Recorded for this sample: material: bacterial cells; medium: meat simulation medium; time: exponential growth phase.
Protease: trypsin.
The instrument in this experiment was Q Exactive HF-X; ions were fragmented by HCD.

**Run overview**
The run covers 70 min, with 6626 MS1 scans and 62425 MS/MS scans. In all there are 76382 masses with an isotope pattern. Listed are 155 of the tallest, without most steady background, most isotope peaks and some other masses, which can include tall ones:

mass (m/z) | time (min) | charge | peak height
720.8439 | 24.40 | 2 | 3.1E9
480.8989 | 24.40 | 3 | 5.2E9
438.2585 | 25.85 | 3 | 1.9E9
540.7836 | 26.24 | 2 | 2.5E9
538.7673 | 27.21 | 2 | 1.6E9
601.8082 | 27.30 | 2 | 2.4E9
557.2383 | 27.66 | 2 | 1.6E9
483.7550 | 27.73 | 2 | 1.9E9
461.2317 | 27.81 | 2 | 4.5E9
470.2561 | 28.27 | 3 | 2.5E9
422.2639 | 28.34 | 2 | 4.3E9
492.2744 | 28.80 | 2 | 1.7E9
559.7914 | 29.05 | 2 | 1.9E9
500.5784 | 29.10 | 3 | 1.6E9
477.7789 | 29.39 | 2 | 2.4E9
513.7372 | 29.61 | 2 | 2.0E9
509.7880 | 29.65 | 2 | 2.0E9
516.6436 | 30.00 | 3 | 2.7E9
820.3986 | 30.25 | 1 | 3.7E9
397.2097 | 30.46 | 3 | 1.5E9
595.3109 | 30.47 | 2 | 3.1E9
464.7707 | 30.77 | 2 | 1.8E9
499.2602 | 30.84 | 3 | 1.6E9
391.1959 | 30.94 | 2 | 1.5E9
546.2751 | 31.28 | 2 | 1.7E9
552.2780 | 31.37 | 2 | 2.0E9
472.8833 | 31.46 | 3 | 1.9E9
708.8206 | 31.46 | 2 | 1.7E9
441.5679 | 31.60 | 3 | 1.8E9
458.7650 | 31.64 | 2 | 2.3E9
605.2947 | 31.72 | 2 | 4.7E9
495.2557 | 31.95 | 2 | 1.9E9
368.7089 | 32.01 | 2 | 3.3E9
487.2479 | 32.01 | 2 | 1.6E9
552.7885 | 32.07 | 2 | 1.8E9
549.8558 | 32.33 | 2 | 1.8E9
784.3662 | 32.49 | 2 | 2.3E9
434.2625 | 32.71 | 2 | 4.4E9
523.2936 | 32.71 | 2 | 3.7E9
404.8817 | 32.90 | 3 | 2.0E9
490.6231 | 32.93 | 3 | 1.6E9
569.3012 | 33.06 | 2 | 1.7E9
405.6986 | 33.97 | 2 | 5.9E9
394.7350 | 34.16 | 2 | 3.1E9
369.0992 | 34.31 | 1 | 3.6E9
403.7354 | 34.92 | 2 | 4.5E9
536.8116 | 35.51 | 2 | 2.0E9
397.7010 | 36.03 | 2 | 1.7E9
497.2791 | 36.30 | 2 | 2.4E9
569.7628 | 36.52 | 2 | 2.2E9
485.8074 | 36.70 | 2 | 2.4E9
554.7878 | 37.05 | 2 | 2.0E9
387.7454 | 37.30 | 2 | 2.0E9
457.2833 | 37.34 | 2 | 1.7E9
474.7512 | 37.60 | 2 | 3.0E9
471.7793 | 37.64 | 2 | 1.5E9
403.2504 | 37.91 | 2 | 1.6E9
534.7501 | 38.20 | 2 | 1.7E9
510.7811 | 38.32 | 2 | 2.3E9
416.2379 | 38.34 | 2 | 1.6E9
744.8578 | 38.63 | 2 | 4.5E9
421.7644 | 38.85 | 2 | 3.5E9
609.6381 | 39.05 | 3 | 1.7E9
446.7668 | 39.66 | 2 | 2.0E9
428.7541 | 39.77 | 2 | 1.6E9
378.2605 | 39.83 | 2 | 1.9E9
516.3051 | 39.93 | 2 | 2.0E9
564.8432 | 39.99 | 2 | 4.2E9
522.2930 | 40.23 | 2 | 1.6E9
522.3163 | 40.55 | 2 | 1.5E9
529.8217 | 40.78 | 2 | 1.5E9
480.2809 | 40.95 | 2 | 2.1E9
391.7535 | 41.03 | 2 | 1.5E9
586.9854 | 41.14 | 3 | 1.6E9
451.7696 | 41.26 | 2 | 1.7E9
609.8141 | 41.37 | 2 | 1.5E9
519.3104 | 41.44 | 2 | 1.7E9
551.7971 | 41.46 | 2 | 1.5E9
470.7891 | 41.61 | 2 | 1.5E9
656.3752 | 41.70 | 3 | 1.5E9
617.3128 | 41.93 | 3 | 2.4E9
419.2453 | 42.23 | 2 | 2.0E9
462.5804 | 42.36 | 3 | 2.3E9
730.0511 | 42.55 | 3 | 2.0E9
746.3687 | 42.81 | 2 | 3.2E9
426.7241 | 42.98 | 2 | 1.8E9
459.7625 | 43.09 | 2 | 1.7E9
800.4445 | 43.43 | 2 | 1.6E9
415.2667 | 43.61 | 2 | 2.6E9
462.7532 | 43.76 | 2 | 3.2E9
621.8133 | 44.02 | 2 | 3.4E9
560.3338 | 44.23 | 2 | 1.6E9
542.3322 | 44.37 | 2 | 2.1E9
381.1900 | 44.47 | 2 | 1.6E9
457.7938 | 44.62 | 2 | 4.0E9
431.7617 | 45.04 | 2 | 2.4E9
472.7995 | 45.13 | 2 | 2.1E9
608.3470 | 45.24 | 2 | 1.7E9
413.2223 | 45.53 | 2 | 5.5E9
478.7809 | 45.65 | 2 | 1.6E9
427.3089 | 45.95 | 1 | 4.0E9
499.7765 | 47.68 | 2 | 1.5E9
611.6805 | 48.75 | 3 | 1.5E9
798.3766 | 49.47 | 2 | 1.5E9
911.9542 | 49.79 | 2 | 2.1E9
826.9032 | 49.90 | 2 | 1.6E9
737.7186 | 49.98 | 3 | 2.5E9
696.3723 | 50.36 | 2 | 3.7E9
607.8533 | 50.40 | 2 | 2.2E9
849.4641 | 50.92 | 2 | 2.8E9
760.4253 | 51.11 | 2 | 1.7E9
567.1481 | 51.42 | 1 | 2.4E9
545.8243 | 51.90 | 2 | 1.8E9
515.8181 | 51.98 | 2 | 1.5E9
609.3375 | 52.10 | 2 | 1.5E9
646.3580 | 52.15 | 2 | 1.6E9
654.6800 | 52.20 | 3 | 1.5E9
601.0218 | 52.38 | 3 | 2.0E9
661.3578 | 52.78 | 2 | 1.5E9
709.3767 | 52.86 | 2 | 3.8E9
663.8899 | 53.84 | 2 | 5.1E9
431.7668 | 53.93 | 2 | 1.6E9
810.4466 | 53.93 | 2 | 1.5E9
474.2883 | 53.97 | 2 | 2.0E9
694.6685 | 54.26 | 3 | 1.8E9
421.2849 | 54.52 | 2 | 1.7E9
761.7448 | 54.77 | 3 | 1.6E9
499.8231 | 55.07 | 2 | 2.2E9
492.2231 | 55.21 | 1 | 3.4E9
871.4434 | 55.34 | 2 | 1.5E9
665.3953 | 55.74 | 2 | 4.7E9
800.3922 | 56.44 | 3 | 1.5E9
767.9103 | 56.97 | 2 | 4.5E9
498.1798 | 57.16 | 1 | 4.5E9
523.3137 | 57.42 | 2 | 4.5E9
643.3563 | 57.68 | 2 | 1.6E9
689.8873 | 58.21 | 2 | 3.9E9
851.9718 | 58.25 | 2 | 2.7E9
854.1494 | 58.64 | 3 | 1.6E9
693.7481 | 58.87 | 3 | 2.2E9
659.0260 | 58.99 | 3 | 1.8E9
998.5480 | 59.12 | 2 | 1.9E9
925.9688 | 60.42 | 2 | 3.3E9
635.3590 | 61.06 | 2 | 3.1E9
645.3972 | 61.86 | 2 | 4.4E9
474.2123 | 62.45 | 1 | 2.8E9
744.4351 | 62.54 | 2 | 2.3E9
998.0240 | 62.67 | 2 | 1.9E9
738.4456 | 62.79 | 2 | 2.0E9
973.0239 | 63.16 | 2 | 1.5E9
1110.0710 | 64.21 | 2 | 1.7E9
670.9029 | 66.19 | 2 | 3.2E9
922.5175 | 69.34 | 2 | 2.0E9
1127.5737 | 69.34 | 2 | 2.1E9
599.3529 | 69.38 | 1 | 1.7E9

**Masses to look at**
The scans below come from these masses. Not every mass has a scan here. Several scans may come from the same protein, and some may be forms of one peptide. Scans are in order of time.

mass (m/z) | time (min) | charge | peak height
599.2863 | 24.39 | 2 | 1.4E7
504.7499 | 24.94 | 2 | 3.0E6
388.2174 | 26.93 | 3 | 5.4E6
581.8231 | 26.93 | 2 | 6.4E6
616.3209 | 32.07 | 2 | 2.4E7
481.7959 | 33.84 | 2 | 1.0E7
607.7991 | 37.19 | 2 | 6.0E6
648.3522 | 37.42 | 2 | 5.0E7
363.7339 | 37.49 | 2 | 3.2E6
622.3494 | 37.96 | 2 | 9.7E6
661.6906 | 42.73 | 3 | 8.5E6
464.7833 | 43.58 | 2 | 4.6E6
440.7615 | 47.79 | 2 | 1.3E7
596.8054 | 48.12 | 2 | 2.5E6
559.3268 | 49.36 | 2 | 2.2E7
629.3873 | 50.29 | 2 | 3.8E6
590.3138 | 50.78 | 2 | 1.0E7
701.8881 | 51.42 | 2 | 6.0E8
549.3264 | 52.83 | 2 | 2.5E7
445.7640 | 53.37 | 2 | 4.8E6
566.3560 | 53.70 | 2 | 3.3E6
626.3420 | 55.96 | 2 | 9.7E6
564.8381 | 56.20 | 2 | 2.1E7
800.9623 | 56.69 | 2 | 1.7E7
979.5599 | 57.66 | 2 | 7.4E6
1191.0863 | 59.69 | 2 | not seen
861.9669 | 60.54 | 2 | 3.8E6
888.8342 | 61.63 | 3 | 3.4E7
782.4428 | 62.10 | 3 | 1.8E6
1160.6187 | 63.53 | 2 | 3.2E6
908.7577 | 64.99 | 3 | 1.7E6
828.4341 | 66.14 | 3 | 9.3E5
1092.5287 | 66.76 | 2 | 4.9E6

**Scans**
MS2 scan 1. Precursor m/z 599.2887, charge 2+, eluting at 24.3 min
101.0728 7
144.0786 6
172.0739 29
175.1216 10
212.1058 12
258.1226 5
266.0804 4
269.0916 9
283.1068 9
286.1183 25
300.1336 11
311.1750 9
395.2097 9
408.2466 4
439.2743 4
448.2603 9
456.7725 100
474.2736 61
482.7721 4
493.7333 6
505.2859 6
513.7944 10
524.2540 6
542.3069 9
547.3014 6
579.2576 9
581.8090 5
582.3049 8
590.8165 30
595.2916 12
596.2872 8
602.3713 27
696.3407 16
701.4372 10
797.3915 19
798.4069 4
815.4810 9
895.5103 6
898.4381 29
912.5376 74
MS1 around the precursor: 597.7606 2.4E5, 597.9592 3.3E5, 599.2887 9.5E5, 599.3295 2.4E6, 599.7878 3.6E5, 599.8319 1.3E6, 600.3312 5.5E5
Candidate peptides:
#1 NGQTTTAEGYR (prob. 0.99)
Protein: 3D domain-containing protein (RAK27_03570, A0AAW9JQH2)
Annotated peaks: {"898.4381": "y8", "172.0739": "b2", "797.3915": "y7", "696.3407": "y6", "595.2916": "y5", "300.1336": "b3", "175.1216": "y1", "395.2097": "y3", "283.1068": "b3-NH3", "101.0728": "Q immonium", "524.2540": "y4", "144.0786": "a2"}

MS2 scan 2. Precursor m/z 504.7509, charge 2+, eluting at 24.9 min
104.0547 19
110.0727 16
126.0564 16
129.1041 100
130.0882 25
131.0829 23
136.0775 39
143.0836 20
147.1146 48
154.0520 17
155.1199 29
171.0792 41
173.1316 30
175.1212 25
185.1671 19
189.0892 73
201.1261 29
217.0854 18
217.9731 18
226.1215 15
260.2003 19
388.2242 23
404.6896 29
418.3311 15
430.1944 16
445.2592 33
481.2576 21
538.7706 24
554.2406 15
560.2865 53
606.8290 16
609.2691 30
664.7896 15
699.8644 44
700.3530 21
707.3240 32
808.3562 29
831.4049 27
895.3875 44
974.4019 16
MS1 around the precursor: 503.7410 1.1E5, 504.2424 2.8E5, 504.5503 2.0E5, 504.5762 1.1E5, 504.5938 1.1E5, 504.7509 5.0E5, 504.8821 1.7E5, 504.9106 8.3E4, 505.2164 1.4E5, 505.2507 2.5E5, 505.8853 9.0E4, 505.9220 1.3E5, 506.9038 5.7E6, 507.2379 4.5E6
Candidate peptides:
#1 ISTM(+15.99)DGVNR (prob. 0.99)
Protein: Acyl-CoA synthetase FdrA (fdrA, A0AAW9K6I9)
Annotated peaks: {"560.2865": "y5", "445.2592": "y4", "707.3240": "y6", "173.1316": "a2", "404.6896": "y7^2", "201.1261": "b2", "831.4049": "y8-CH4SO", "175.1212": "y1", "104.0547": "M immonium"}

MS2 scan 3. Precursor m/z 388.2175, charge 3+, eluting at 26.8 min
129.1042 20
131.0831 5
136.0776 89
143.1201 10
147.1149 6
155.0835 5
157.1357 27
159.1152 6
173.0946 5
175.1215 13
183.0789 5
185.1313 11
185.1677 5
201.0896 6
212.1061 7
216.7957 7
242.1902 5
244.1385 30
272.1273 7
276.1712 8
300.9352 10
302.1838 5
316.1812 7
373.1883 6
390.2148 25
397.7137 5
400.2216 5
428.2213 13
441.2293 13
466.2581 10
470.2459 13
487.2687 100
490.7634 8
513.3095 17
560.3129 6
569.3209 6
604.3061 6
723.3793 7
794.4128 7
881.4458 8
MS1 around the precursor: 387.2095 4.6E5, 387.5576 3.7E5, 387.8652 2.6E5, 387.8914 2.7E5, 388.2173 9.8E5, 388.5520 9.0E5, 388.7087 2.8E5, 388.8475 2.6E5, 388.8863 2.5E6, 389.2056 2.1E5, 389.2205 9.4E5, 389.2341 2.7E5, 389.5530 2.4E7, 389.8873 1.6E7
Candidate peptides:
#1 LKAEAYPNTR (prob. 0.99)
Protein: NAD(P)-dependent oxidoreductase (RAK27_09395, A0AAW9K634)
Annotated peaks: {"487.2687": "y4", "136.0776": "Y immonium", "244.1385": "y4^2", "390.2148": "y3", "513.3095": "b5", "175.1215": "y1", "470.2459": "y4-NH3", "276.1712": "y2", "272.1273": "int. AEA", "212.1061": "int. PN", "201.0896": "int. AE", "373.1883": "y3-NH3", "173.0946": "int. AE-CO", "183.0789": "int. AE-H2O", "400.2216": "int. KAEA", "242.1902": "b2"}

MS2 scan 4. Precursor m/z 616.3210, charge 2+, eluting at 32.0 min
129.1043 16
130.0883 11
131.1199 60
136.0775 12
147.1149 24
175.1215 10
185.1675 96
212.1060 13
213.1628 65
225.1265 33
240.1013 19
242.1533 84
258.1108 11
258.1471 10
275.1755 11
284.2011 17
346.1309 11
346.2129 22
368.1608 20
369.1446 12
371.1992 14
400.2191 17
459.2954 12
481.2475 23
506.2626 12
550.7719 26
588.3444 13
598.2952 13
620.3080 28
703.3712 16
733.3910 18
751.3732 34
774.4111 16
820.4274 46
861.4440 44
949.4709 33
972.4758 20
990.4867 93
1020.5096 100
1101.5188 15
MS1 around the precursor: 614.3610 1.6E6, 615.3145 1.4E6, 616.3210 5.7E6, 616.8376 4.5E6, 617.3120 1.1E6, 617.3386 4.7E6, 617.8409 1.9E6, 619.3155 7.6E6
Candidate peptides:
#1 LQESADELAQK (prob. 0.99)
Protein: 3D domain-containing protein (RAK27_03570, A0AAW9JQH2)
Annotated peaks: {"990.4867": "y9", "242.1533": "b2", "861.4440": "y8", "225.1265": "b2-NH3", "550.7719": "y10-H2O^2", "147.1149": "y1", "346.2129": "y3", "972.4758": "y9-H2O", "240.1013": "int. QE-H2O", "774.4111": "y7", "129.1043": "y1-H2O", "703.3712": "y6", "1101.5188": "y10-NH3", "371.1992": "b3", "588.3444": "y5", "459.2954": "y4", "258.1108": "int. QE", "275.1755": "y2", "130.0883": "y1-NH3", "258.1471": "y2-NH3"}

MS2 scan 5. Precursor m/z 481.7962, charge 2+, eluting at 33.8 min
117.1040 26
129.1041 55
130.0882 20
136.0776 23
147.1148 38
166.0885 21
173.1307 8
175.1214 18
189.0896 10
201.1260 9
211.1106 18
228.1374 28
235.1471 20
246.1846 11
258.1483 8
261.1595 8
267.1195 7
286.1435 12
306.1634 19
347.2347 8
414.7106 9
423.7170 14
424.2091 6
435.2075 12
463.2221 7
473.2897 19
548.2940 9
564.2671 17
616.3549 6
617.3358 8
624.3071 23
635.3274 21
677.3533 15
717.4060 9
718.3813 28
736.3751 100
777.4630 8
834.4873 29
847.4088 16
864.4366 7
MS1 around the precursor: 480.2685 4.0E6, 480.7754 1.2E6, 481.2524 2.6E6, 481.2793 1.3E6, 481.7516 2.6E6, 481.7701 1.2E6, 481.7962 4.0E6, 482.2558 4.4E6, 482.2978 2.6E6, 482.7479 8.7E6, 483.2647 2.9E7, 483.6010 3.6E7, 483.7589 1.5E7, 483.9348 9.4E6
Candidate peptides:
#1 KGSLMVTVK (prob. 0.99)
Protein: M42 family metallopeptidase (RAK27_07515, A0AAW9K5J0)
Annotated peaks: {"129.1041": "y1-H2O", "147.1148": "y1", "834.4873": "y8", "130.0882": "y1-NH3", "246.1846": "y2", "717.4060": "b7", "777.4630": "y7", "347.2347": "y3", "616.3549": "b6"}
Another precursor seems to contribute: VQTSIEMR, charge 2, m/z 482.26; its peaks: y1 175.1214, b2 228.1374, y2 306.1634, y3 435.2075, y4 548.2940, y5 635.3274, y6 736.3751, y7 864.4366

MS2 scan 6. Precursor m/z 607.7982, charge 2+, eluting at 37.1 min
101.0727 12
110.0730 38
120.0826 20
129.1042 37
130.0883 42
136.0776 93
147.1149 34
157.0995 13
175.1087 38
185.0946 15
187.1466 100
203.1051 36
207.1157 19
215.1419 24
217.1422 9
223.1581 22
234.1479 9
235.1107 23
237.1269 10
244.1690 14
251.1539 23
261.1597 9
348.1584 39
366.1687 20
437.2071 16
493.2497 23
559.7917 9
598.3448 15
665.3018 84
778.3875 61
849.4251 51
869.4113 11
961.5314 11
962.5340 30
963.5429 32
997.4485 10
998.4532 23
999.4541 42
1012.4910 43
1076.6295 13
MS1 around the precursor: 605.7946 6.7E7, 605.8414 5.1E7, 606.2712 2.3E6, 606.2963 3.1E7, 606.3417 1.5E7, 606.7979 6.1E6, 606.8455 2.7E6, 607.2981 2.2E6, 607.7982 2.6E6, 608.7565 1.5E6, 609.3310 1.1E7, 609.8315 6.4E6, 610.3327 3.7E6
Candidate peptides:
#1 TTYAIGDTNMK (prob. 0.99)
Protein: NAD(P)-dependent oxidoreductase (RAK27_09395, A0AAW9K634)
Annotated peaks: {"136.0776": "Y immonium", "665.3018": "y6", "778.3875": "y7", "849.4251": "y8", "1012.4910": "y9", "130.0883": "y1-NH3", "348.1584": "b3-H2O", "175.1087": "a2", "129.1042": "y1-H2O", "203.1051": "b2", "147.1149": "y1", "235.1107": "int. YA", "493.2497": "y4", "366.1687": "b3", "207.1157": "int. YA-CO", "437.2071": "b4", "185.0946": "b2-H2O"}

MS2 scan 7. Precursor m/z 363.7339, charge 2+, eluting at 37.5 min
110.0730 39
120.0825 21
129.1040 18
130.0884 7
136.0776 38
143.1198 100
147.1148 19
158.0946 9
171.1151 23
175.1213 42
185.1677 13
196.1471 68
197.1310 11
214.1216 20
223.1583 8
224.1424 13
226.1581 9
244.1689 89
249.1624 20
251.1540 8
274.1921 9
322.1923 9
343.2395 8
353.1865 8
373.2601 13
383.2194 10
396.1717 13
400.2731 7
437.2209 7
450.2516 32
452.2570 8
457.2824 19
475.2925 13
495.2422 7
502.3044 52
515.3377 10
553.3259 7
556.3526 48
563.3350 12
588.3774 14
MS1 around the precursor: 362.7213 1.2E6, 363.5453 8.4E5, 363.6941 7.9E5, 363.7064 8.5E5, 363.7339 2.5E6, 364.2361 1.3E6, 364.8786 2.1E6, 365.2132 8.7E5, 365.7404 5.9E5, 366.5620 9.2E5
Candidate peptides:
#1 GLVNVPK (prob. 0.99)
Protein: histidine kinase (RAK27_14205, A0AAW9K1T1)
Annotated peaks: {"143.1198": "a2", "244.1689": "y2", "556.3526": "y5", "171.1151": "b2", "147.1148": "y1", "457.2824": "y4", "129.1040": "y1-H2O", "226.1581": "y2-H2O", "343.2395": "y3", "130.0884": "y1-NH3"}

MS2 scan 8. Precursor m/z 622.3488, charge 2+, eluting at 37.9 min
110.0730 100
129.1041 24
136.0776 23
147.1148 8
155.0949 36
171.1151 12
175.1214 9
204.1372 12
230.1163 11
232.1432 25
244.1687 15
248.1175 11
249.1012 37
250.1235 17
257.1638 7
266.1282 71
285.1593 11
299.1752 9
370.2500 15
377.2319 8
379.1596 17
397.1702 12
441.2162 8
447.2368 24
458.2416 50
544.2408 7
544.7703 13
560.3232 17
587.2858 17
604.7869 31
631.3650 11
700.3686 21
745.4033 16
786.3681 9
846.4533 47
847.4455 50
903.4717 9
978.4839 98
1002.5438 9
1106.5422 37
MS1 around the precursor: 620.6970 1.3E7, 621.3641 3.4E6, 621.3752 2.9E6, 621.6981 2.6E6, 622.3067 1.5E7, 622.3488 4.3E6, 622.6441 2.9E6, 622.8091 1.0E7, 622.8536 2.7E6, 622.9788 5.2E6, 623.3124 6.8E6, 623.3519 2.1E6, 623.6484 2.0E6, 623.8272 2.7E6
Candidate peptides:
#1 LGAGVTNAIGTGGR (prob. 0.99)
Protein: Acyl-CoA synthetase FdrA (fdrA, A0AAW9K6I9)
Annotated peaks: {"846.4533": "y9", "232.1432": "y2", "447.2368": "y5", "560.3232": "y6", "745.4033": "y8", "171.1151": "b2", "631.3650": "y7", "1002.5438": "y11", "299.1752": "b4", "175.1214": "y1"}
Another precursor seems to contribute: HQMFLEPEGR, charge 2, m/z 622.31; its peaks: b2 266.1282, b3 397.1702, y4 458.2416, b4 544.2408, y5 587.2858, y6 700.3686, b6 786.3681, y7 847.4455, y8 978.4839, y9 1106.5422

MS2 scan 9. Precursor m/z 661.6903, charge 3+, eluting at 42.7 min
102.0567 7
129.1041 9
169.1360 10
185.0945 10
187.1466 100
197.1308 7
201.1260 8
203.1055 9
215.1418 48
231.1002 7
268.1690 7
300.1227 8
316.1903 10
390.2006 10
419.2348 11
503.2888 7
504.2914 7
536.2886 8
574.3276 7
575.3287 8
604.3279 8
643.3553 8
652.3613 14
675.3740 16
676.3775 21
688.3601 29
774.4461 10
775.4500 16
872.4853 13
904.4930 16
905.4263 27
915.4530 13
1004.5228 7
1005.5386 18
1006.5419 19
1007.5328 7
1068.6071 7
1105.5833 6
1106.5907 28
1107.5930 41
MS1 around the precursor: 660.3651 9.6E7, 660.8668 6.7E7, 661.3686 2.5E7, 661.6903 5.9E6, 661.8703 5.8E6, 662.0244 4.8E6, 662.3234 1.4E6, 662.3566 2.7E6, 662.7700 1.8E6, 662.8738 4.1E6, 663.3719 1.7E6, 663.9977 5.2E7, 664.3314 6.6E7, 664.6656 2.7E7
Candidate peptides:
#1 KVEAADATEPVAIPEVSEK (prob. 0.60)
#2 none of these (prob. 0.40)
Protein: Acyl-CoA synthetase FdrA (fdrA, A0AAW9K6I9), if the peptide is right
Annotated peaks: {"688.3601": "y6", "915.4530": "b9", "872.4853": "y8", "1068.6071": "y10"}

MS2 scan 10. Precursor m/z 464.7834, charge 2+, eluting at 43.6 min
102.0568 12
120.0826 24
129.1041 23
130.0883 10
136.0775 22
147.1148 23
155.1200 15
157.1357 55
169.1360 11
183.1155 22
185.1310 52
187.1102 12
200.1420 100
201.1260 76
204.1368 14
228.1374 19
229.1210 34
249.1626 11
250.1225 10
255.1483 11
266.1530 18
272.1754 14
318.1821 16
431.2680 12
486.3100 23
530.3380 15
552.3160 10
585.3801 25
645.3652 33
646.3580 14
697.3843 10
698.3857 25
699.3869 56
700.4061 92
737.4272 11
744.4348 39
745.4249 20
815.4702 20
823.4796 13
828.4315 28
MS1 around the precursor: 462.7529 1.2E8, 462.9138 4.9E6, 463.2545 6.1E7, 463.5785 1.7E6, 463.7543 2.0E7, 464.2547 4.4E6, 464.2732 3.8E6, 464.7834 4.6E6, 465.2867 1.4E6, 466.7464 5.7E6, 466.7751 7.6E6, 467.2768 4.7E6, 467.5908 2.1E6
Candidate peptides:
#1 LAVDVLNGK (prob. 0.99)
Protein: Acyl-CoA synthetase FdrA (fdrA, A0AAW9K6I9)
Annotated peaks: {"157.1357": "a2", "185.1310": "b2", "744.4348": "y7", "645.3652": "y6", "129.1041": "y1-H2O", "147.1148": "y1", "815.4702": "y8", "318.1821": "y3", "530.3380": "y5", "204.1368": "y2", "431.2680": "y4", "187.1102": "y2-NH3", "130.0883": "y1-NH3"}

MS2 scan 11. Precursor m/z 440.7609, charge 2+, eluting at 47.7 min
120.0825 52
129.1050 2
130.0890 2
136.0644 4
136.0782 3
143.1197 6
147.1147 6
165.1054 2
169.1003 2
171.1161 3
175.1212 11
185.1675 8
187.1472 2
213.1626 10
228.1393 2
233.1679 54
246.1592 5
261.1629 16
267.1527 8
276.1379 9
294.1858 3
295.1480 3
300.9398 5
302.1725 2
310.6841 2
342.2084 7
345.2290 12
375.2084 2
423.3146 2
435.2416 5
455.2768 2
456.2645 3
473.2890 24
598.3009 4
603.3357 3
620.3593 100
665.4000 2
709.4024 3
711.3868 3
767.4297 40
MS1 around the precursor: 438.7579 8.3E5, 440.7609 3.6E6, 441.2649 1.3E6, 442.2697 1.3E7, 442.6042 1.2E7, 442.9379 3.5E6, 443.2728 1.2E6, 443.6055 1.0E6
Candidate peptides:
#1 IFFQVAR (prob. 0.98)
Protein: Ribosomal RNA small subunit methyltransferase A (rsmA, A0AAW9JXE1)
Annotated peaks: {"620.3593": "y5", "233.1679": "a2", "120.0825": "F immonium", "767.4297": "y6", "473.2890": "y4", "261.1629": "b2", "345.2290": "y3", "175.1212": "y1", "276.1379": "int. FQ", "267.1527": "int. FF-CO", "143.1197": "int. VA-CO", "246.1592": "y2", "456.2645": "y4-NH3", "171.1161": "int. VA", "603.3357": "y5-NH3", "295.1480": "int. FF", "455.2768": "y4-H2O", "310.6841": "y5^2", "375.2084": "int. FQV", "302.1725": "y5-NH3^2", "228.1393": "int. QV"}

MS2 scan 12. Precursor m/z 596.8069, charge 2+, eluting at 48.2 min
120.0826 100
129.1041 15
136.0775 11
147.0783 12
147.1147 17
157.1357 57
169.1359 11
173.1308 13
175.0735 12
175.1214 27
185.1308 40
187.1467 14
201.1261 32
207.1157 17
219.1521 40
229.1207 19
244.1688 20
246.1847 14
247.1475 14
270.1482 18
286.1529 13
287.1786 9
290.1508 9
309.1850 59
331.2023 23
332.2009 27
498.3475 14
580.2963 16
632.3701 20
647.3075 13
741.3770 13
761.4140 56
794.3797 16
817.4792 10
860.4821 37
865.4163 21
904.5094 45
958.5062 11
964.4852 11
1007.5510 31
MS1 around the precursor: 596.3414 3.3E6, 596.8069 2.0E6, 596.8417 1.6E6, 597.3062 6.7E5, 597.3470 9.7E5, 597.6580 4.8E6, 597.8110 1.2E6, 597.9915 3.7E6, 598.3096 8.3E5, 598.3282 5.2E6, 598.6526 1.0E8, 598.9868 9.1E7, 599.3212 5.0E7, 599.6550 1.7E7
Candidate peptides:
#1 EVVAFEIDDR (prob. 0.99)
Protein: Ribosomal RNA small subunit methyltransferase A (rsmA, A0AAW9JXE1)
Annotated peaks: {"120.0826": "F immonium", "201.1261": "a2", "175.1214": "y1", "865.4163": "y7", "229.1207": "b2", "794.3797": "y6", "647.3075": "y5", "964.4852": "y8", "290.1508": "y2"}

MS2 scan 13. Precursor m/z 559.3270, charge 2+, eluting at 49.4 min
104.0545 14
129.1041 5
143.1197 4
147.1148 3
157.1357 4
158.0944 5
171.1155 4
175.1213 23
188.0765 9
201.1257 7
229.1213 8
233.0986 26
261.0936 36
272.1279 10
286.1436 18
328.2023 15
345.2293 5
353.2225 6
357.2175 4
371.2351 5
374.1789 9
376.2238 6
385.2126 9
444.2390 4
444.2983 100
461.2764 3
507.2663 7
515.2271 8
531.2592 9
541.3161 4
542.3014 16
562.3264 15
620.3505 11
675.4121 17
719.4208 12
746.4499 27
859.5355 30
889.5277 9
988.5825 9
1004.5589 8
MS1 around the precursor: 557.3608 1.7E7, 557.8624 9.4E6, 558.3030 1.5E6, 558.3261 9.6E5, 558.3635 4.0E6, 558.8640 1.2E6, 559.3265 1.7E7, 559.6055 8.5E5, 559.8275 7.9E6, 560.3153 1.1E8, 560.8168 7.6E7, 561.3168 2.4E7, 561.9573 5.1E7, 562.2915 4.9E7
Candidate peptides:
#1 IDGLVIMTQK (prob. 0.99)
Protein: Ribosomal RNA small subunit methyltransferase A (rsmA, A0AAW9JXE1)
Annotated peaks: {"286.1436": "b3", "104.0545": "M immonium", "719.4208": "y6", "620.3505": "y5", "889.5277": "y8", "1004.5589": "y9", "229.1213": "b2", "507.2663": "y4", "201.1257": "a2", "376.2238": "y3", "129.1041": "y1-H2O", "147.1148": "y1"}
Another precursor seems to contribute: MELAITNSLK, charge 2, m/z 560.31; its peaks: b2 261.0936, b3 374.1789, y4 461.2764, y5 562.3264, y6 675.4121, y7 746.4499, y8 859.5355, y9 988.5825

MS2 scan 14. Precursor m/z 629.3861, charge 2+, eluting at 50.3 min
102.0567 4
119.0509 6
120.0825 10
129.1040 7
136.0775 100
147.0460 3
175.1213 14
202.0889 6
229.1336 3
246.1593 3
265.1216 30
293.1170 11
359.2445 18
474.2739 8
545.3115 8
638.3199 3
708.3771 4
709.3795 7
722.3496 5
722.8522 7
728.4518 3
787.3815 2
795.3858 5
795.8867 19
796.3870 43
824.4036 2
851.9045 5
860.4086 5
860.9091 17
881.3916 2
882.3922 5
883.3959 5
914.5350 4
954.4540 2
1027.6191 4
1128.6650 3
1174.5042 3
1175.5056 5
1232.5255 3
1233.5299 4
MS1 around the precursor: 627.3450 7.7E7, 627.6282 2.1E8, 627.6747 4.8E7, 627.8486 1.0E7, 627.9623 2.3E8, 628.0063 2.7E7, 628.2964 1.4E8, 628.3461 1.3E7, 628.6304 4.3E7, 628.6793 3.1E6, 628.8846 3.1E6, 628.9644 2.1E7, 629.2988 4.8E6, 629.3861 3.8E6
Candidate peptides:
#1 KTLWNNLLVR picked at isotope +1 (prob. 0.90)
Protein: Ribosomal RNA small subunit methyltransferase A (rsmA, A0AAW9JXE1)
Annotated peaks: {"175.1213": "y1", "914.5350": "y7", "1027.6191": "y8", "1128.6650": "y9", "728.4518": "y6"}

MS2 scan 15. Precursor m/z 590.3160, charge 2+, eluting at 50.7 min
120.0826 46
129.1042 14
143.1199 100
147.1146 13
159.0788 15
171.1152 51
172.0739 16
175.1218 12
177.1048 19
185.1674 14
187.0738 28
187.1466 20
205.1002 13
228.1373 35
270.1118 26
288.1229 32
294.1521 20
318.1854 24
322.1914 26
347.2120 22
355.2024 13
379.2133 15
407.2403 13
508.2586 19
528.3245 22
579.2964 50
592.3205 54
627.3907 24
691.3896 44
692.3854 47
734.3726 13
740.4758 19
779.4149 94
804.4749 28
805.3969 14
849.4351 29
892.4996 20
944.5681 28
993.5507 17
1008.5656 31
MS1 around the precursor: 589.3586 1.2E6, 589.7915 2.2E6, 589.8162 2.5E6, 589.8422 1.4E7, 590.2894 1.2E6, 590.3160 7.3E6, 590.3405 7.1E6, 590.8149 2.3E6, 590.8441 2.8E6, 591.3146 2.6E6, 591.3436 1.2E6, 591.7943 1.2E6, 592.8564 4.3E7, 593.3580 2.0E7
Candidate peptides:
#1 GETLSLAEFGR (prob. 0.90)
Protein: Ribosomal RNA small subunit methyltransferase A (rsmA, A0AAW9JXE1)
Annotated peaks: {"779.4149": "y7", "579.2964": "y5", "692.3854": "y6", "120.0826": "F immonium", "288.1229": "b3", "187.0738": "b2", "270.1118": "b3-H2O", "892.4996": "y8", "508.2586": "y4", "993.5507": "y9", "159.0788": "a2", "379.2133": "y3", "175.1218": "y1"}
Another precursor seems to contribute: AVGFLVGQIM(+15.99)K, charge 2, m/z 589.84; its peaks: y1 147.1146, b2 171.1152, b3 228.1373, y2 294.1521, y3 407.2403, y5 592.3205, y6 691.3896, y7 804.4749, y9 1008.5656

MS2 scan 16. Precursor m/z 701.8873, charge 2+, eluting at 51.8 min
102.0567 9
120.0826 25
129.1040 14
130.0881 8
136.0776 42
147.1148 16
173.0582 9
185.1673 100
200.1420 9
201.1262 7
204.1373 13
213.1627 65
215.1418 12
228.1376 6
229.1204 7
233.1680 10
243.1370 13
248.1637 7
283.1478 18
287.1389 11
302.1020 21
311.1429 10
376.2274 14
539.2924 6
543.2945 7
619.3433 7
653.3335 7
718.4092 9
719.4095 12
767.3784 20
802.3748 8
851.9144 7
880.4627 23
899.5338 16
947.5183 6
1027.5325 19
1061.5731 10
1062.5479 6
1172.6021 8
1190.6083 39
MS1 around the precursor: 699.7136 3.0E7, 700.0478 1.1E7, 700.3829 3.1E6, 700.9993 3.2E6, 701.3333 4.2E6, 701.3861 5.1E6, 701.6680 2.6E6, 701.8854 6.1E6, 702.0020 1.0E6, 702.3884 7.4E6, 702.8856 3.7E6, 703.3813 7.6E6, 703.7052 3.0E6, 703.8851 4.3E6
Candidate peptides:
#1 VLYFLNNYQTK (prob. 0.90)
Protein: Acyl-CoA synthetase FdrA (fdrA, A0AAW9K6I9)
Annotated peaks: {"185.1673": "a2", "213.1627": "b2", "136.0776": "Y immonium", "1190.6083": "y9", "120.0826": "F immonium", "880.4627": "y7", "767.3784": "y6", "1027.5325": "b8", "283.1478": "int. YF-CO", "147.1148": "y1", "376.2274": "b3", "129.1040": "y1-H2O", "311.1429": "int. YF", "200.1420": "int. LN-CO", "130.0881": "y1-NH3", "653.3335": "y5", "248.1637": "y2", "228.1376": "int. LN", "539.2924": "y4"}

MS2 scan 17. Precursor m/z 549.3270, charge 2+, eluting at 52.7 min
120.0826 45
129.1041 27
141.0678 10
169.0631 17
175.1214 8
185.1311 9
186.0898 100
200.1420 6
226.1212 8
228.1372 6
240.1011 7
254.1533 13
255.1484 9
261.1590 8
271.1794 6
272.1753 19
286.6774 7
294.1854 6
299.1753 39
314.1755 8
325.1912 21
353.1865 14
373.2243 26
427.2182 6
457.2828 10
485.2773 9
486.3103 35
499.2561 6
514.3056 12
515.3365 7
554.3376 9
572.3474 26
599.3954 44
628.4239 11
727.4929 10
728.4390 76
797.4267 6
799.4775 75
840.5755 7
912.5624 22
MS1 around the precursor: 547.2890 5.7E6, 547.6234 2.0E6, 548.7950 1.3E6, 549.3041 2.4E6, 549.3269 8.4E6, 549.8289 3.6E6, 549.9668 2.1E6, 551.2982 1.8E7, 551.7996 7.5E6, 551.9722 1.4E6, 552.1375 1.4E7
Candidate peptides:
#1 ANLAEILTPR (prob. 0.99)
Protein: Ribosomal RNA small subunit methyltransferase A (rsmA, A0AAW9JXE1)
Annotated peaks: {"186.0898": "b2", "728.4390": "y6", "799.4775": "y7", "599.3954": "y5", "299.1753": "b3", "486.3103": "y4", "373.2243": "y3", "912.5624": "y8", "272.1753": "y2", "169.0631": "b2-NH3", "353.1865": "b4-NH3", "255.1484": "y2-NH3", "185.1311": "int. LA", "175.1214": "y1", "314.1755": "int. LAE", "499.2561": "b5", "228.1372": "int. NL", "271.1794": "a3", "200.1420": "int. NL-CO"}

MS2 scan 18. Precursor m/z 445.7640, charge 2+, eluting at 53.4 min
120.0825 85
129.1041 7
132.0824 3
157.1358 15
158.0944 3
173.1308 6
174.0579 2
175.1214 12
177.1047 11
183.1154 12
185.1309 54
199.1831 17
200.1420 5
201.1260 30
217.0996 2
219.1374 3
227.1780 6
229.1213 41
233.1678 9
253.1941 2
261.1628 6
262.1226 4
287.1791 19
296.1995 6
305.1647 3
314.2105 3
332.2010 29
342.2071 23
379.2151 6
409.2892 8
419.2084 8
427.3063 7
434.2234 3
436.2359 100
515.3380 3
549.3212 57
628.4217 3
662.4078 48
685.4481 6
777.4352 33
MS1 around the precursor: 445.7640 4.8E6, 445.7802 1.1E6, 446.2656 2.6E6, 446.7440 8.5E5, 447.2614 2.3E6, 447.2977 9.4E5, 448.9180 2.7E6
Candidate peptides:
#1 LDLIGGFR (prob. 0.99)
Protein: M42 family metallopeptidase (RAK27_07515, A0AAW9K5J0)
Annotated peaks: {"436.2359": "y4", "120.0825": "F immonium", "549.3212": "y5", "662.4078": "y6", "229.1213": "b2", "777.4352": "y7", "201.1260": "a2", "342.2071": "b3", "199.1831": "int. LI-CO", "175.1214": "y1", "419.2084": "y4-NH3", "379.2151": "y3", "227.1780": "int. LI", "262.1226": "int. GGF", "305.1647": "y2-NH3", "314.2105": "a3", "158.0944": "y1-NH3"}

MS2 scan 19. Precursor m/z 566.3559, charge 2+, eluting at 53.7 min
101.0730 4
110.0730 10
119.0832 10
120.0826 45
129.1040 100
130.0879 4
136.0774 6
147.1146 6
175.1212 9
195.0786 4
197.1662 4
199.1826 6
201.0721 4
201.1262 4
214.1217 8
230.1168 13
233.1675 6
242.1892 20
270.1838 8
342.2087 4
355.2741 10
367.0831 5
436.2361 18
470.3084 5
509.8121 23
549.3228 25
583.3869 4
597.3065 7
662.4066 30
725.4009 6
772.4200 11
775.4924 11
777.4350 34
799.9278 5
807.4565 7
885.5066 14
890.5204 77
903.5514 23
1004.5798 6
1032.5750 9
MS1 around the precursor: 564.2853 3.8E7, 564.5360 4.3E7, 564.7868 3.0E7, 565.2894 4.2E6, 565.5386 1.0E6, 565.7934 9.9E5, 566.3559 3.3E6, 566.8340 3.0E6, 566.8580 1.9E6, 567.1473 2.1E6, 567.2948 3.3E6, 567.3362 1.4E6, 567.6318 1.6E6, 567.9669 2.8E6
Compared with scan 18, this peptide measures about 241.18 Da heavier. The peaks in common include scan 18's y1, y4, y5, y6 and y7. Moved by the same mass: scan 18's b3 to 583.3869 (b5 here).
Candidate peptides:
#1 LKLDLIGGFR (prob. 0.99)
Protein: M42 family metallopeptidase (RAK27_07515, A0AAW9K5J0)
Annotated peaks: {"890.5204": "y8", "120.0826": "F immonium", "777.4350": "y7", "662.4066": "y6", "549.3228": "y5", "509.8121": "y9^2", "242.1892": "b2", "436.2361": "y4", "355.2741": "b3", "175.1212": "y1", "342.2087": "int. LDL", "583.3869": "b5"}

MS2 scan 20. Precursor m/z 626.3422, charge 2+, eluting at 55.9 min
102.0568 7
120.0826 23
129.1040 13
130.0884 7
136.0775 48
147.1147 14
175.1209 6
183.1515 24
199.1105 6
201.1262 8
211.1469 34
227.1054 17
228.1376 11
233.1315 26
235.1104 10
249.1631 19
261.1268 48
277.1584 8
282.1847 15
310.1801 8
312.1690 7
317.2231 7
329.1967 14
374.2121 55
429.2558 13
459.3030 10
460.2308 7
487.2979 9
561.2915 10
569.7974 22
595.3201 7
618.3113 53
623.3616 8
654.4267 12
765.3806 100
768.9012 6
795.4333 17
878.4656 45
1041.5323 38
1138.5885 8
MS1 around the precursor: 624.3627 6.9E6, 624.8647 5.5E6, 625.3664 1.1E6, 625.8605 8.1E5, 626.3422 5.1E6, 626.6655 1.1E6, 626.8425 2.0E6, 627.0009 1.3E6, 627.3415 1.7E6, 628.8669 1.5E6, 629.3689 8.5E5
Candidate peptides:
#1 LPYIFGTMPGR (prob. 0.99)
Protein: NAD(P)-dependent oxidoreductase (RAK27_09395, A0AAW9K634)
Annotated peaks: {"765.3806": "y7", "374.2121": "b3", "618.3113": "y6", "136.0775": "Y immonium", "261.1268": "int. PY", "878.4656": "y8", "1041.5323": "y9", "211.1469": "b2", "233.1315": "int. PY-CO", "183.1515": "a2", "120.0826": "F immonium", "569.7974": "y10^2", "249.1631": "int. YI-CO", "329.1967": "y3", "561.2915": "y5", "459.3030": "a4", "487.2979": "b4", "1138.5885": "y10", "277.1584": "int. YI", "312.1690": "y3-NH3", "175.1209": "y1"}

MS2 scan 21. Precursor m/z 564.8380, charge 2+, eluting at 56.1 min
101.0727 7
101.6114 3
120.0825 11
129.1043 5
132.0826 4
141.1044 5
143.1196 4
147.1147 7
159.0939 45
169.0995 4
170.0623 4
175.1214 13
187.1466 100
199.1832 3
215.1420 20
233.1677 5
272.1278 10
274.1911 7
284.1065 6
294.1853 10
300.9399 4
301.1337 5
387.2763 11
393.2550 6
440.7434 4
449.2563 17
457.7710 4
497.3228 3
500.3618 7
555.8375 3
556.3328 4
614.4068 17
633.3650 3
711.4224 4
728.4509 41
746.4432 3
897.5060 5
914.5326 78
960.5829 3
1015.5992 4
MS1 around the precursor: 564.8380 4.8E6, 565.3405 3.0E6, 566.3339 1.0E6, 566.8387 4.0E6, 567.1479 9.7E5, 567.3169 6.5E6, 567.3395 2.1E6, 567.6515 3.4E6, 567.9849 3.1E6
Candidate peptides:
#1 TLWNNLLVR (prob. 0.99)
Protein: Ribosomal RNA small subunit methyltransferase A (rsmA, A0AAW9JXE1)
Annotated peaks: {"187.1466": "a2", "914.5326": "y7", "159.0939": "W immonium", "728.4509": "y6", "215.1420": "b2", "614.4068": "y5", "449.2563": "y7-NH3^2", "175.1214": "y1", "387.2763": "y3", "274.1911": "y2", "500.3618": "y4", "897.5060": "y7-NH3", "301.1337": "int. WN", "457.7710": "y7^2", "711.4224": "y6-NH3", "555.8375": "parent-H2O^2"}

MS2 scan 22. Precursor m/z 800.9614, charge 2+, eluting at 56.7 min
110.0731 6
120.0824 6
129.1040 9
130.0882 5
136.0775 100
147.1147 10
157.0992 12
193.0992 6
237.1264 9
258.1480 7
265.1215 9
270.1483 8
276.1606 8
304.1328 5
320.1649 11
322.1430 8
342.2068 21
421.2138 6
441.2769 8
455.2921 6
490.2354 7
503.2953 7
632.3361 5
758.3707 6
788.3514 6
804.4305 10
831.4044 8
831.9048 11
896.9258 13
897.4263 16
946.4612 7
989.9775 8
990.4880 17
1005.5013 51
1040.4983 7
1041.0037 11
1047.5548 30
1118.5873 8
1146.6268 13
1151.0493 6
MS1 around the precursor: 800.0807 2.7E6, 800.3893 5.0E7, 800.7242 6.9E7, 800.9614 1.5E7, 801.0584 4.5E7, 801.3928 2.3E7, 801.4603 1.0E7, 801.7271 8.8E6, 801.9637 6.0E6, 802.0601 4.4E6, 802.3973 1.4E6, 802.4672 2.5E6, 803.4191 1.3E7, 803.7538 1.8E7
Candidate peptides:
#1 IDILVGSVSEATALGR (prob. 0.90)
Protein: 3D domain-containing protein (RAK27_03570, A0AAW9JQH2)
Annotated peaks: {"1047.5548": "y11", "342.2068": "b3", "1146.6268": "y12", "804.4305": "y8", "455.2921": "b4"}
Another precursor seems to contribute: VGYTSVMFDGSHLPFEENLEK, charge 3, m/z 800.39; its peaks: y1 147.1147, b2 157.0992, y2 276.1606, b3 320.1649, b4 421.2138, y5 632.3361, y8 1005.5013, y9 1118.5873

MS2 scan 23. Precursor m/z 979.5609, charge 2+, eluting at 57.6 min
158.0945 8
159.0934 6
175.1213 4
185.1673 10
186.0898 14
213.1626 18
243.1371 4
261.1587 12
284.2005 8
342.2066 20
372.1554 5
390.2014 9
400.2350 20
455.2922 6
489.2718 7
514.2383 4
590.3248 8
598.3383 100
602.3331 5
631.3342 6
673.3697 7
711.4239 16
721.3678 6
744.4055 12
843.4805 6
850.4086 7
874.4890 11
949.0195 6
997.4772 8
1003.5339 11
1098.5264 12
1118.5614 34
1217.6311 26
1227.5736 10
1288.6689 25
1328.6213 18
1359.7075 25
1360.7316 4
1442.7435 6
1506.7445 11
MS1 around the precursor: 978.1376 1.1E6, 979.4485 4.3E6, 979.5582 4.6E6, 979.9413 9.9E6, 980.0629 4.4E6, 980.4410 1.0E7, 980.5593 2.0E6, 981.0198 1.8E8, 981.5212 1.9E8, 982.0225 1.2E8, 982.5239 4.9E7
Candidate peptides:
#1 IGIVGASGTGIQEVSTIIDK (prob. 0.55)
#2 IGIVGASGTGIQEVSTLIDK (prob. 0.05)
#3 none of these (prob. 0.40)
The sequence fits with Ile and with Leu.
Protein: Acyl-CoA synthetase FdrA (fdrA, A0AAW9K6I9), if the peptide is right
Annotated peaks for the first candidate: {"284.2005": "b3", "1360.7316": "y13"}

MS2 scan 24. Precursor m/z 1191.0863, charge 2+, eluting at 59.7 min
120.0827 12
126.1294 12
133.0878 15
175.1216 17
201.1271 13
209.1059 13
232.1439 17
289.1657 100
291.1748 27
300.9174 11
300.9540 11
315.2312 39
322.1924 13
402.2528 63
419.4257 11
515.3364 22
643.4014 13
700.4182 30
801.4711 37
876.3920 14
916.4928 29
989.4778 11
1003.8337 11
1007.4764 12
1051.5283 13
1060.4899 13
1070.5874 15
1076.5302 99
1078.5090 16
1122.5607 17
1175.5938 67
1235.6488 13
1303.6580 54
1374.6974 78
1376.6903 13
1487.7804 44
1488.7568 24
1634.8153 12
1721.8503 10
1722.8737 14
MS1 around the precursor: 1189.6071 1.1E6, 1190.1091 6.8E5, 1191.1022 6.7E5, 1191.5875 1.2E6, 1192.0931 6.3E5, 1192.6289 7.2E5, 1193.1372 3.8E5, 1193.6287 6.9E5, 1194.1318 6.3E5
Candidate peptides:
#1 VTTGN(+0.98)GESFLAQVC(+57.02)DTGGAIIGGR (prob. 0.40)
#2 none of these (prob. 0.60)
Protein: 3D domain-containing protein (RAK27_03570, A0AAW9JQH2), if the peptide is right
Annotated peaks: {"289.1657": "y3", "1076.5302": "y11", "1374.6974": "y14", "1175.5938": "y12", "402.2528": "y4", "1303.6580": "y13", "1487.7804": "y15", "801.4711": "y9", "700.4182": "y8", "916.4928": "y10", "515.3364": "y5", "175.1216": "y1", "232.1439": "y2", "1078.5090": "b11", "876.3920": "b9-H2O", "643.4014": "y7", "1060.4899": "b11-H2O", "201.1271": "b2", "120.0827": "F immonium", "1007.4764": "b10", "989.4778": "b10-H2O", "1721.8503": "y17"}

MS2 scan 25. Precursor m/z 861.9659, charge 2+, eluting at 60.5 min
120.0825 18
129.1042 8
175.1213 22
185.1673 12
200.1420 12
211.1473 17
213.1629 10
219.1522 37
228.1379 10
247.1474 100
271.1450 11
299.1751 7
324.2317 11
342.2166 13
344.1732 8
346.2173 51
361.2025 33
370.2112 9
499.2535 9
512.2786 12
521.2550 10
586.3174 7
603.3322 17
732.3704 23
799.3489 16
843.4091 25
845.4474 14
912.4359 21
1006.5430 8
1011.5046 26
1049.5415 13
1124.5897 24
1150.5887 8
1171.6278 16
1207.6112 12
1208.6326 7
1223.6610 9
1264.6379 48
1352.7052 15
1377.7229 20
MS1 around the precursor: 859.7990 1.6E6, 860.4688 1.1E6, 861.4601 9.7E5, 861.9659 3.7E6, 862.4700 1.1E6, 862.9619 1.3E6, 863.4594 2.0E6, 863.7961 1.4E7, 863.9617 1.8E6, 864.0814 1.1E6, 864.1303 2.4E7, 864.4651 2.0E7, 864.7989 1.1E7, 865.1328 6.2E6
Candidate peptides:
#1 VFVLGGTGFLGYYTTK (prob. 0.90)
Protein: NAD(P)-dependent oxidoreductase (RAK27_09395, A0AAW9K634)
Annotated peaks: {"247.1474": "b2", "346.2173": "b3", "1264.6379": "y12", "219.1522": "a2", "732.3704": "y6", "1377.7229": "y13", "120.0825": "F immonium", "845.4474": "y7", "1049.5415": "y9", "1207.6112": "y11", "185.1673": "int. VL-CO", "512.2786": "y4", "228.1379": "int. LGG", "213.1629": "int. VL", "129.1042": "y1-H2O", "1150.5887": "y10"}

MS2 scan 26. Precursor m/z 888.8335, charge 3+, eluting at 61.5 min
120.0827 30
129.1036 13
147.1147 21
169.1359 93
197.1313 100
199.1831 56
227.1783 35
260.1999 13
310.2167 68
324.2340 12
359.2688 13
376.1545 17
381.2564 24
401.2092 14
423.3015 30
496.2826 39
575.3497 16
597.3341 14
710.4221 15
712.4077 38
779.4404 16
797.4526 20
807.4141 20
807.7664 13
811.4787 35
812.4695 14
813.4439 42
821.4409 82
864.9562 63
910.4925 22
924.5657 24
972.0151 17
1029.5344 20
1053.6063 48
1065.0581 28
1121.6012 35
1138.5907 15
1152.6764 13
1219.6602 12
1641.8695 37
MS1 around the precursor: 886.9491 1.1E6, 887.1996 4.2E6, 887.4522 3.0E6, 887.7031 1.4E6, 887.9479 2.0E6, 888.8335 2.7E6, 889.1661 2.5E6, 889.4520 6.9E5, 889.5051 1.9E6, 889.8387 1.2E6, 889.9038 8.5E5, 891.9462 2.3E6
Candidate peptides:
#1 LLPVLADTLSPYDNVEIVHTDVLK (prob. 0.99)
Protein: Ribosomal RNA small subunit methyltransferase A (rsmA, A0AAW9JXE1)
Annotated peaks: {"197.1313": "int. PV", "169.1359": "int. PV-CO", "821.4409": "y14^2", "310.2167": "int. LPV", "864.9562": "y15^2", "199.1831": "a2", "1053.6063": "y9", "813.4439": "y22^3", "496.2826": "int. PVLAD", "712.4077": "y6", "1641.8695": "y14", "811.4787": "y7", "1121.6012": "y20^2", "227.1783": "b2", "423.3015": "b4", "1065.0581": "y19^2", "924.5657": "y8", "381.2564": "int. PVLA", "147.1147": "y1", "1029.5344": "y18^2", "376.1545": "int. PYD", "972.0151": "y17^2", "575.3497": "y5", "597.3341": "int. PVLADT", "401.2092": "int. LADT", "359.2688": "y3", "129.1036": "y1-H2O", "1152.6764": "y10", "260.1999": "y2", "1219.6602": "y22^2", "324.2340": "b3"}

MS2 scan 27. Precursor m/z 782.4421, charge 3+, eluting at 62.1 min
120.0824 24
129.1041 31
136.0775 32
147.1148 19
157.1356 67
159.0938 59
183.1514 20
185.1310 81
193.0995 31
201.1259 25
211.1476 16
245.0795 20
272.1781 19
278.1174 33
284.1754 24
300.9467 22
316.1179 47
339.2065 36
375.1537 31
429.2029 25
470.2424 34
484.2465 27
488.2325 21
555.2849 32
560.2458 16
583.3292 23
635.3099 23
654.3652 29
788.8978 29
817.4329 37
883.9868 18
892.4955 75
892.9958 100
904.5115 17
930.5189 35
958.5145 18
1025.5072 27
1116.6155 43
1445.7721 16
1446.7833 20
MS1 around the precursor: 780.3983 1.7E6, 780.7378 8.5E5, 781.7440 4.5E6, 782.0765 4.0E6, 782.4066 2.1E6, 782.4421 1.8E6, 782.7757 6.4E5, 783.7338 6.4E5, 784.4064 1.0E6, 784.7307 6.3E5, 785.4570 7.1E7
Candidate peptides: none found

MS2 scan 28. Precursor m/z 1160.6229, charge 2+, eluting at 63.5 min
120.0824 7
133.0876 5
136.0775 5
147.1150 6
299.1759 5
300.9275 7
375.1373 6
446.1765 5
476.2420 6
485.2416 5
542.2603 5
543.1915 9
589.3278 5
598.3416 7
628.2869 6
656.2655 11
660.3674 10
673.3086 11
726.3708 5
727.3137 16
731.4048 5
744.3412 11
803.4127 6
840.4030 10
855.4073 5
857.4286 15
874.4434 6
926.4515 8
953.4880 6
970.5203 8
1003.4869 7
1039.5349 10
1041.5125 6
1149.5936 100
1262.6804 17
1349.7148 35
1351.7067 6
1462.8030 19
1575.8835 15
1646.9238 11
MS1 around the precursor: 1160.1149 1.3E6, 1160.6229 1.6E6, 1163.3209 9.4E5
Candidate peptides:
#1 MGADANLALLSIPGTYAALEAEK picked at isotope +1 (prob. 0.99)
Protein: Acyl-CoA synthetase FdrA (fdrA, A0AAW9K6I9)
Annotated peaks: {"1149.5936": "y11", "1349.7148": "y13", "1462.8030": "y14", "1262.6804": "y12", "727.3137": "b8-NH3", "1575.8835": "y15", "857.4286": "b9", "1646.9238": "y16", "744.3412": "b8", "673.3086": "b7", "840.4030": "b9-NH3", "1039.5349": "b11-H2O", "660.3674": "y6", "543.1915": "b6-NH3", "970.5203": "b10", "476.2420": "y4", "375.1373": "b4", "147.1150": "y1", "953.4880": "b10-NH3", "731.4048": "y7", "446.1765": "b5", "589.3278": "y5", "136.0775": "Y immonium", "299.1759": "int. ANL"}

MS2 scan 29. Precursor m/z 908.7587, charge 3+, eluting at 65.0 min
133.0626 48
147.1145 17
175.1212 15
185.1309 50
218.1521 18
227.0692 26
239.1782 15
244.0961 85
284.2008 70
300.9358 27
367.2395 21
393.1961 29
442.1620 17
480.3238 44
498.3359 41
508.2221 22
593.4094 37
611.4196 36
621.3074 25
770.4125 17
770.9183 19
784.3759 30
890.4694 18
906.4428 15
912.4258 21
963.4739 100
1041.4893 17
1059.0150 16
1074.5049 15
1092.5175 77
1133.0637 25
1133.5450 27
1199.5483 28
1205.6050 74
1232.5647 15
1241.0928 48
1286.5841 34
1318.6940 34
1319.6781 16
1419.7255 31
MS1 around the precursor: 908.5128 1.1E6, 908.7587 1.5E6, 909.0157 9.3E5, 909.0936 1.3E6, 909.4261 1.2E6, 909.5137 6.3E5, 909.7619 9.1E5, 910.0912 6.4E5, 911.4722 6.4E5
Candidate peptides:
#1 DQSEMQNLIHELSGTEQYIDSMR (prob. 0.90)
Protein: histidine kinase (RAK27_14205, A0AAW9K1T1)
Annotated peaks: {"244.0961": "b2", "1241.0928": "y21^2", "1286.5841": "y11", "784.3759": "y6", "393.1961": "y3", "1199.5483": "y10", "227.0692": "b2-NH3", "621.3074": "y5", "508.2221": "y4", "912.4258": "y7", "442.1620": "b4-H2O", "1041.4893": "y8", "1059.0150": "y18-NH3^2", "1232.5647": "y21-NH3^2", "175.1212": "y1"}
Another precursor seems to contribute: IAVLTLIEGTTDEEIAK, charge 2, m/z 908.51; its peaks: y1 147.1145, b2 185.1309, y2 218.1521, b3 284.2008, b5 498.3359, b6 611.4196, y9 963.4739, y10 1092.5175, y11 1205.6050, y12 1318.6940

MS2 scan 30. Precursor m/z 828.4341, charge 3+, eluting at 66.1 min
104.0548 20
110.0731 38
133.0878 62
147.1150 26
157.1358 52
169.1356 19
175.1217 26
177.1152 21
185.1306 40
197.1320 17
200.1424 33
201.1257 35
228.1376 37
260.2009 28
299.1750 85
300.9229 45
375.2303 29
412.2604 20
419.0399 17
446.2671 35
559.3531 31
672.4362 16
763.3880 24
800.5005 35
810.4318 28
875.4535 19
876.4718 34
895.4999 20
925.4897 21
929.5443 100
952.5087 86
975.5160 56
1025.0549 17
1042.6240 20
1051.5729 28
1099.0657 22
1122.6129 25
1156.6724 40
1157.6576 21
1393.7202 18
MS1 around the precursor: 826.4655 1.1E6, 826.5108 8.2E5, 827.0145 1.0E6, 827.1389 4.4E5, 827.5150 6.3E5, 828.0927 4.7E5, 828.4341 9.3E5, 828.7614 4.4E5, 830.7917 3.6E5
Candidate peptides:
#1 GGTAM(+15.99)VTVEQVAEAAVGALENGVHR picked at isotope +1 (prob. 0.90)
Protein: NAD(P)-dependent oxidoreductase (RAK27_09395, A0AAW9K634)
Annotated peaks: {"952.5087": "y9", "299.1750": "int. QVA", "975.5160": "y19^2", "110.0731": "H immonium", "228.1376": "int. AVG", "1051.5729": "y10", "175.1217": "y1", "1122.6129": "y11", "104.0548": "M immonium", "895.4999": "y8", "875.4535": "y17^2", "1393.7202": "y14", "1025.0549": "y20^2"}

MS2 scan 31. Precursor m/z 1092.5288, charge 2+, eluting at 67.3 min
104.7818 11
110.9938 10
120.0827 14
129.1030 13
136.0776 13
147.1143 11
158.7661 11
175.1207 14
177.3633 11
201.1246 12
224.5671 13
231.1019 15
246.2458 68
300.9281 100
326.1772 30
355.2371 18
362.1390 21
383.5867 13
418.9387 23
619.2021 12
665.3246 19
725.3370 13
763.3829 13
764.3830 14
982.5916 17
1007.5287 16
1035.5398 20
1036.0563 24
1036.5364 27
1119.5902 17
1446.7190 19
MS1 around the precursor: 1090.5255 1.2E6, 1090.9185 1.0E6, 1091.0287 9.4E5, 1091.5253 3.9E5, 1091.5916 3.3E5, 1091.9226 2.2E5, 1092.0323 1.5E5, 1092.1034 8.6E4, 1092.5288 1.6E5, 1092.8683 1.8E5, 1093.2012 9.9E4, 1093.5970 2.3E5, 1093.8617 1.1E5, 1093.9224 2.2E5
Candidate peptides: unidentified

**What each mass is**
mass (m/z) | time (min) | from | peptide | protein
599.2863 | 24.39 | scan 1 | NGQTTTAEGYR | 3D domain-containing protein (A0AAW9JQH2)
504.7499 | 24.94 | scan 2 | ISTM(+15.99)DGVNR | fdrA
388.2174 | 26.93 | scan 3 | LKAEAYPNTR | NAD(P)-dependent oxidoreductase (A0AAW9K634)
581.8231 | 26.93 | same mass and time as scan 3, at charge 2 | LKAEAYPNTR | NAD(P)-dependent oxidoreductase (A0AAW9K634)
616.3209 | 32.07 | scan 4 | LQESADELAQK | 3D domain-containing protein (A0AAW9JQH2)
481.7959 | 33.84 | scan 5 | KGSLMVTVK | M42 family metallopeptidase (A0AAW9K5J0)
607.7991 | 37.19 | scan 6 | TTYAIGDTNMK | NAD(P)-dependent oxidoreductase (A0AAW9K634)
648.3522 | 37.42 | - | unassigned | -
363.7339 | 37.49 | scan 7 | GLVNVPK | histidine kinase (A0AAW9K1T1)
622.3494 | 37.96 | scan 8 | LGAGVTNAIGTGGR | fdrA
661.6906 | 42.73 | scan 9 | KVEAADATEPVAIPEVSEK (uncertain) | fdrA, if the peptide is right
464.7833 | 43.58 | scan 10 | LAVDVLNGK | fdrA
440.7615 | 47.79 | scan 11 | IFFQVAR | rsmA
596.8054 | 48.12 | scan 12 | EVVAFEIDDR | rsmA
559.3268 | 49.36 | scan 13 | IDGLVIMTQK | rsmA
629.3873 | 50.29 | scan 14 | KTLWNNLLVR picked at isotope +1 | rsmA
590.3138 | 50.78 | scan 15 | GETLSLAEFGR | rsmA
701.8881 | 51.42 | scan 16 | VLYFLNNYQTK | fdrA
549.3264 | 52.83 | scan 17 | ANLAEILTPR | rsmA
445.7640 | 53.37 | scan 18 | LDLIGGFR | M42 family metallopeptidase (A0AAW9K5J0)
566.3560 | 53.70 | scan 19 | LKLDLIGGFR | M42 family metallopeptidase (A0AAW9K5J0)
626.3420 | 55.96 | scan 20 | LPYIFGTMPGR | NAD(P)-dependent oxidoreductase (A0AAW9K634)
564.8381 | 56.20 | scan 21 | TLWNNLLVR | rsmA
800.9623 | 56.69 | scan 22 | IDILVGSVSEATALGR | 3D domain-containing protein (A0AAW9JQH2)
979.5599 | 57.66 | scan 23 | IGIVGASGTGIQEVSTIIDK (uncertain) | fdrA, if the peptide is right
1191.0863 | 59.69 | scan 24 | VTTGN(+0.98)GESFLAQVC(+57.02)DTGGAIIGGR (only a guess) | 3D domain-containing protein (A0AAW9JQH2), if the peptide is right
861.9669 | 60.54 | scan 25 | VFVLGGTGFLGYYTTK | NAD(P)-dependent oxidoreductase (A0AAW9K634)
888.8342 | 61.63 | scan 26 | LLPVLADTLSPYDNVEIVHTDVLK | rsmA
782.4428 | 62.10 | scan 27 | unassigned | -
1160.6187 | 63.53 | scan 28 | MGADANLALLSIPGTYAALEAEK picked at isotope +1 | fdrA
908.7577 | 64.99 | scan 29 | DQSEMQNLIHELSGTEQYIDSMR | histidine kinase (A0AAW9K1T1)
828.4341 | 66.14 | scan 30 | GGTAM(+15.99)VTVEQVAEAAVGALENGVHR picked at isotope +1 | NAD(P)-dependent oxidoreductase (A0AAW9K634)
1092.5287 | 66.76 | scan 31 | unassigned | -

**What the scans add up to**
- Scans 1, 4 and 22: 3 peptides of 3D domain-containing protein (RAK27_03570, A0AAW9JQH2). These scans cover residues 81-91, 170-180 and 221-236 of its 244 residues. Scan 24 may belong here too.
- Scans 2, 8, 10, 16 and 28: 5 peptides of Acyl-CoA synthetase FdrA (fdrA, A0AAW9K6I9). These scans cover residues 24-32, 111-133, 213-226, 307-315 and 575-585 of its 585 residues. Scans 9 and 23 may belong here too.
- Scans 3, 6, 20, 25 and 30: 5 peptides of NAD(P)-dependent oxidoreductase (RAK27_09395, A0AAW9K634). These scans cover residues 5-20, 134-143, 165-175 and 197-232 of its 323 residues.
- Scans 5, 18 and 19: 3 peptides of M42 family metallopeptidase (RAK27_07515, A0AAW9K5J0). These scans cover residues 45-53 and 83-92 of its 345 residues.
- Scans 7 and 29: 2 peptides of histidine kinase (RAK27_14205, A0AAW9K1T1). These scans cover residues 8-14 and 327-349 of its 548 residues.
- Scans 11, 12, 13, 14, 15, 17, 21 and 26: 8 peptides of Ribosomal RNA small subunit methyltransferase A (rsmA, A0AAW9JXE1). These scans cover residues 74-117, 149-158, 225-231, 239-248 and 274-284 of its 297 residues.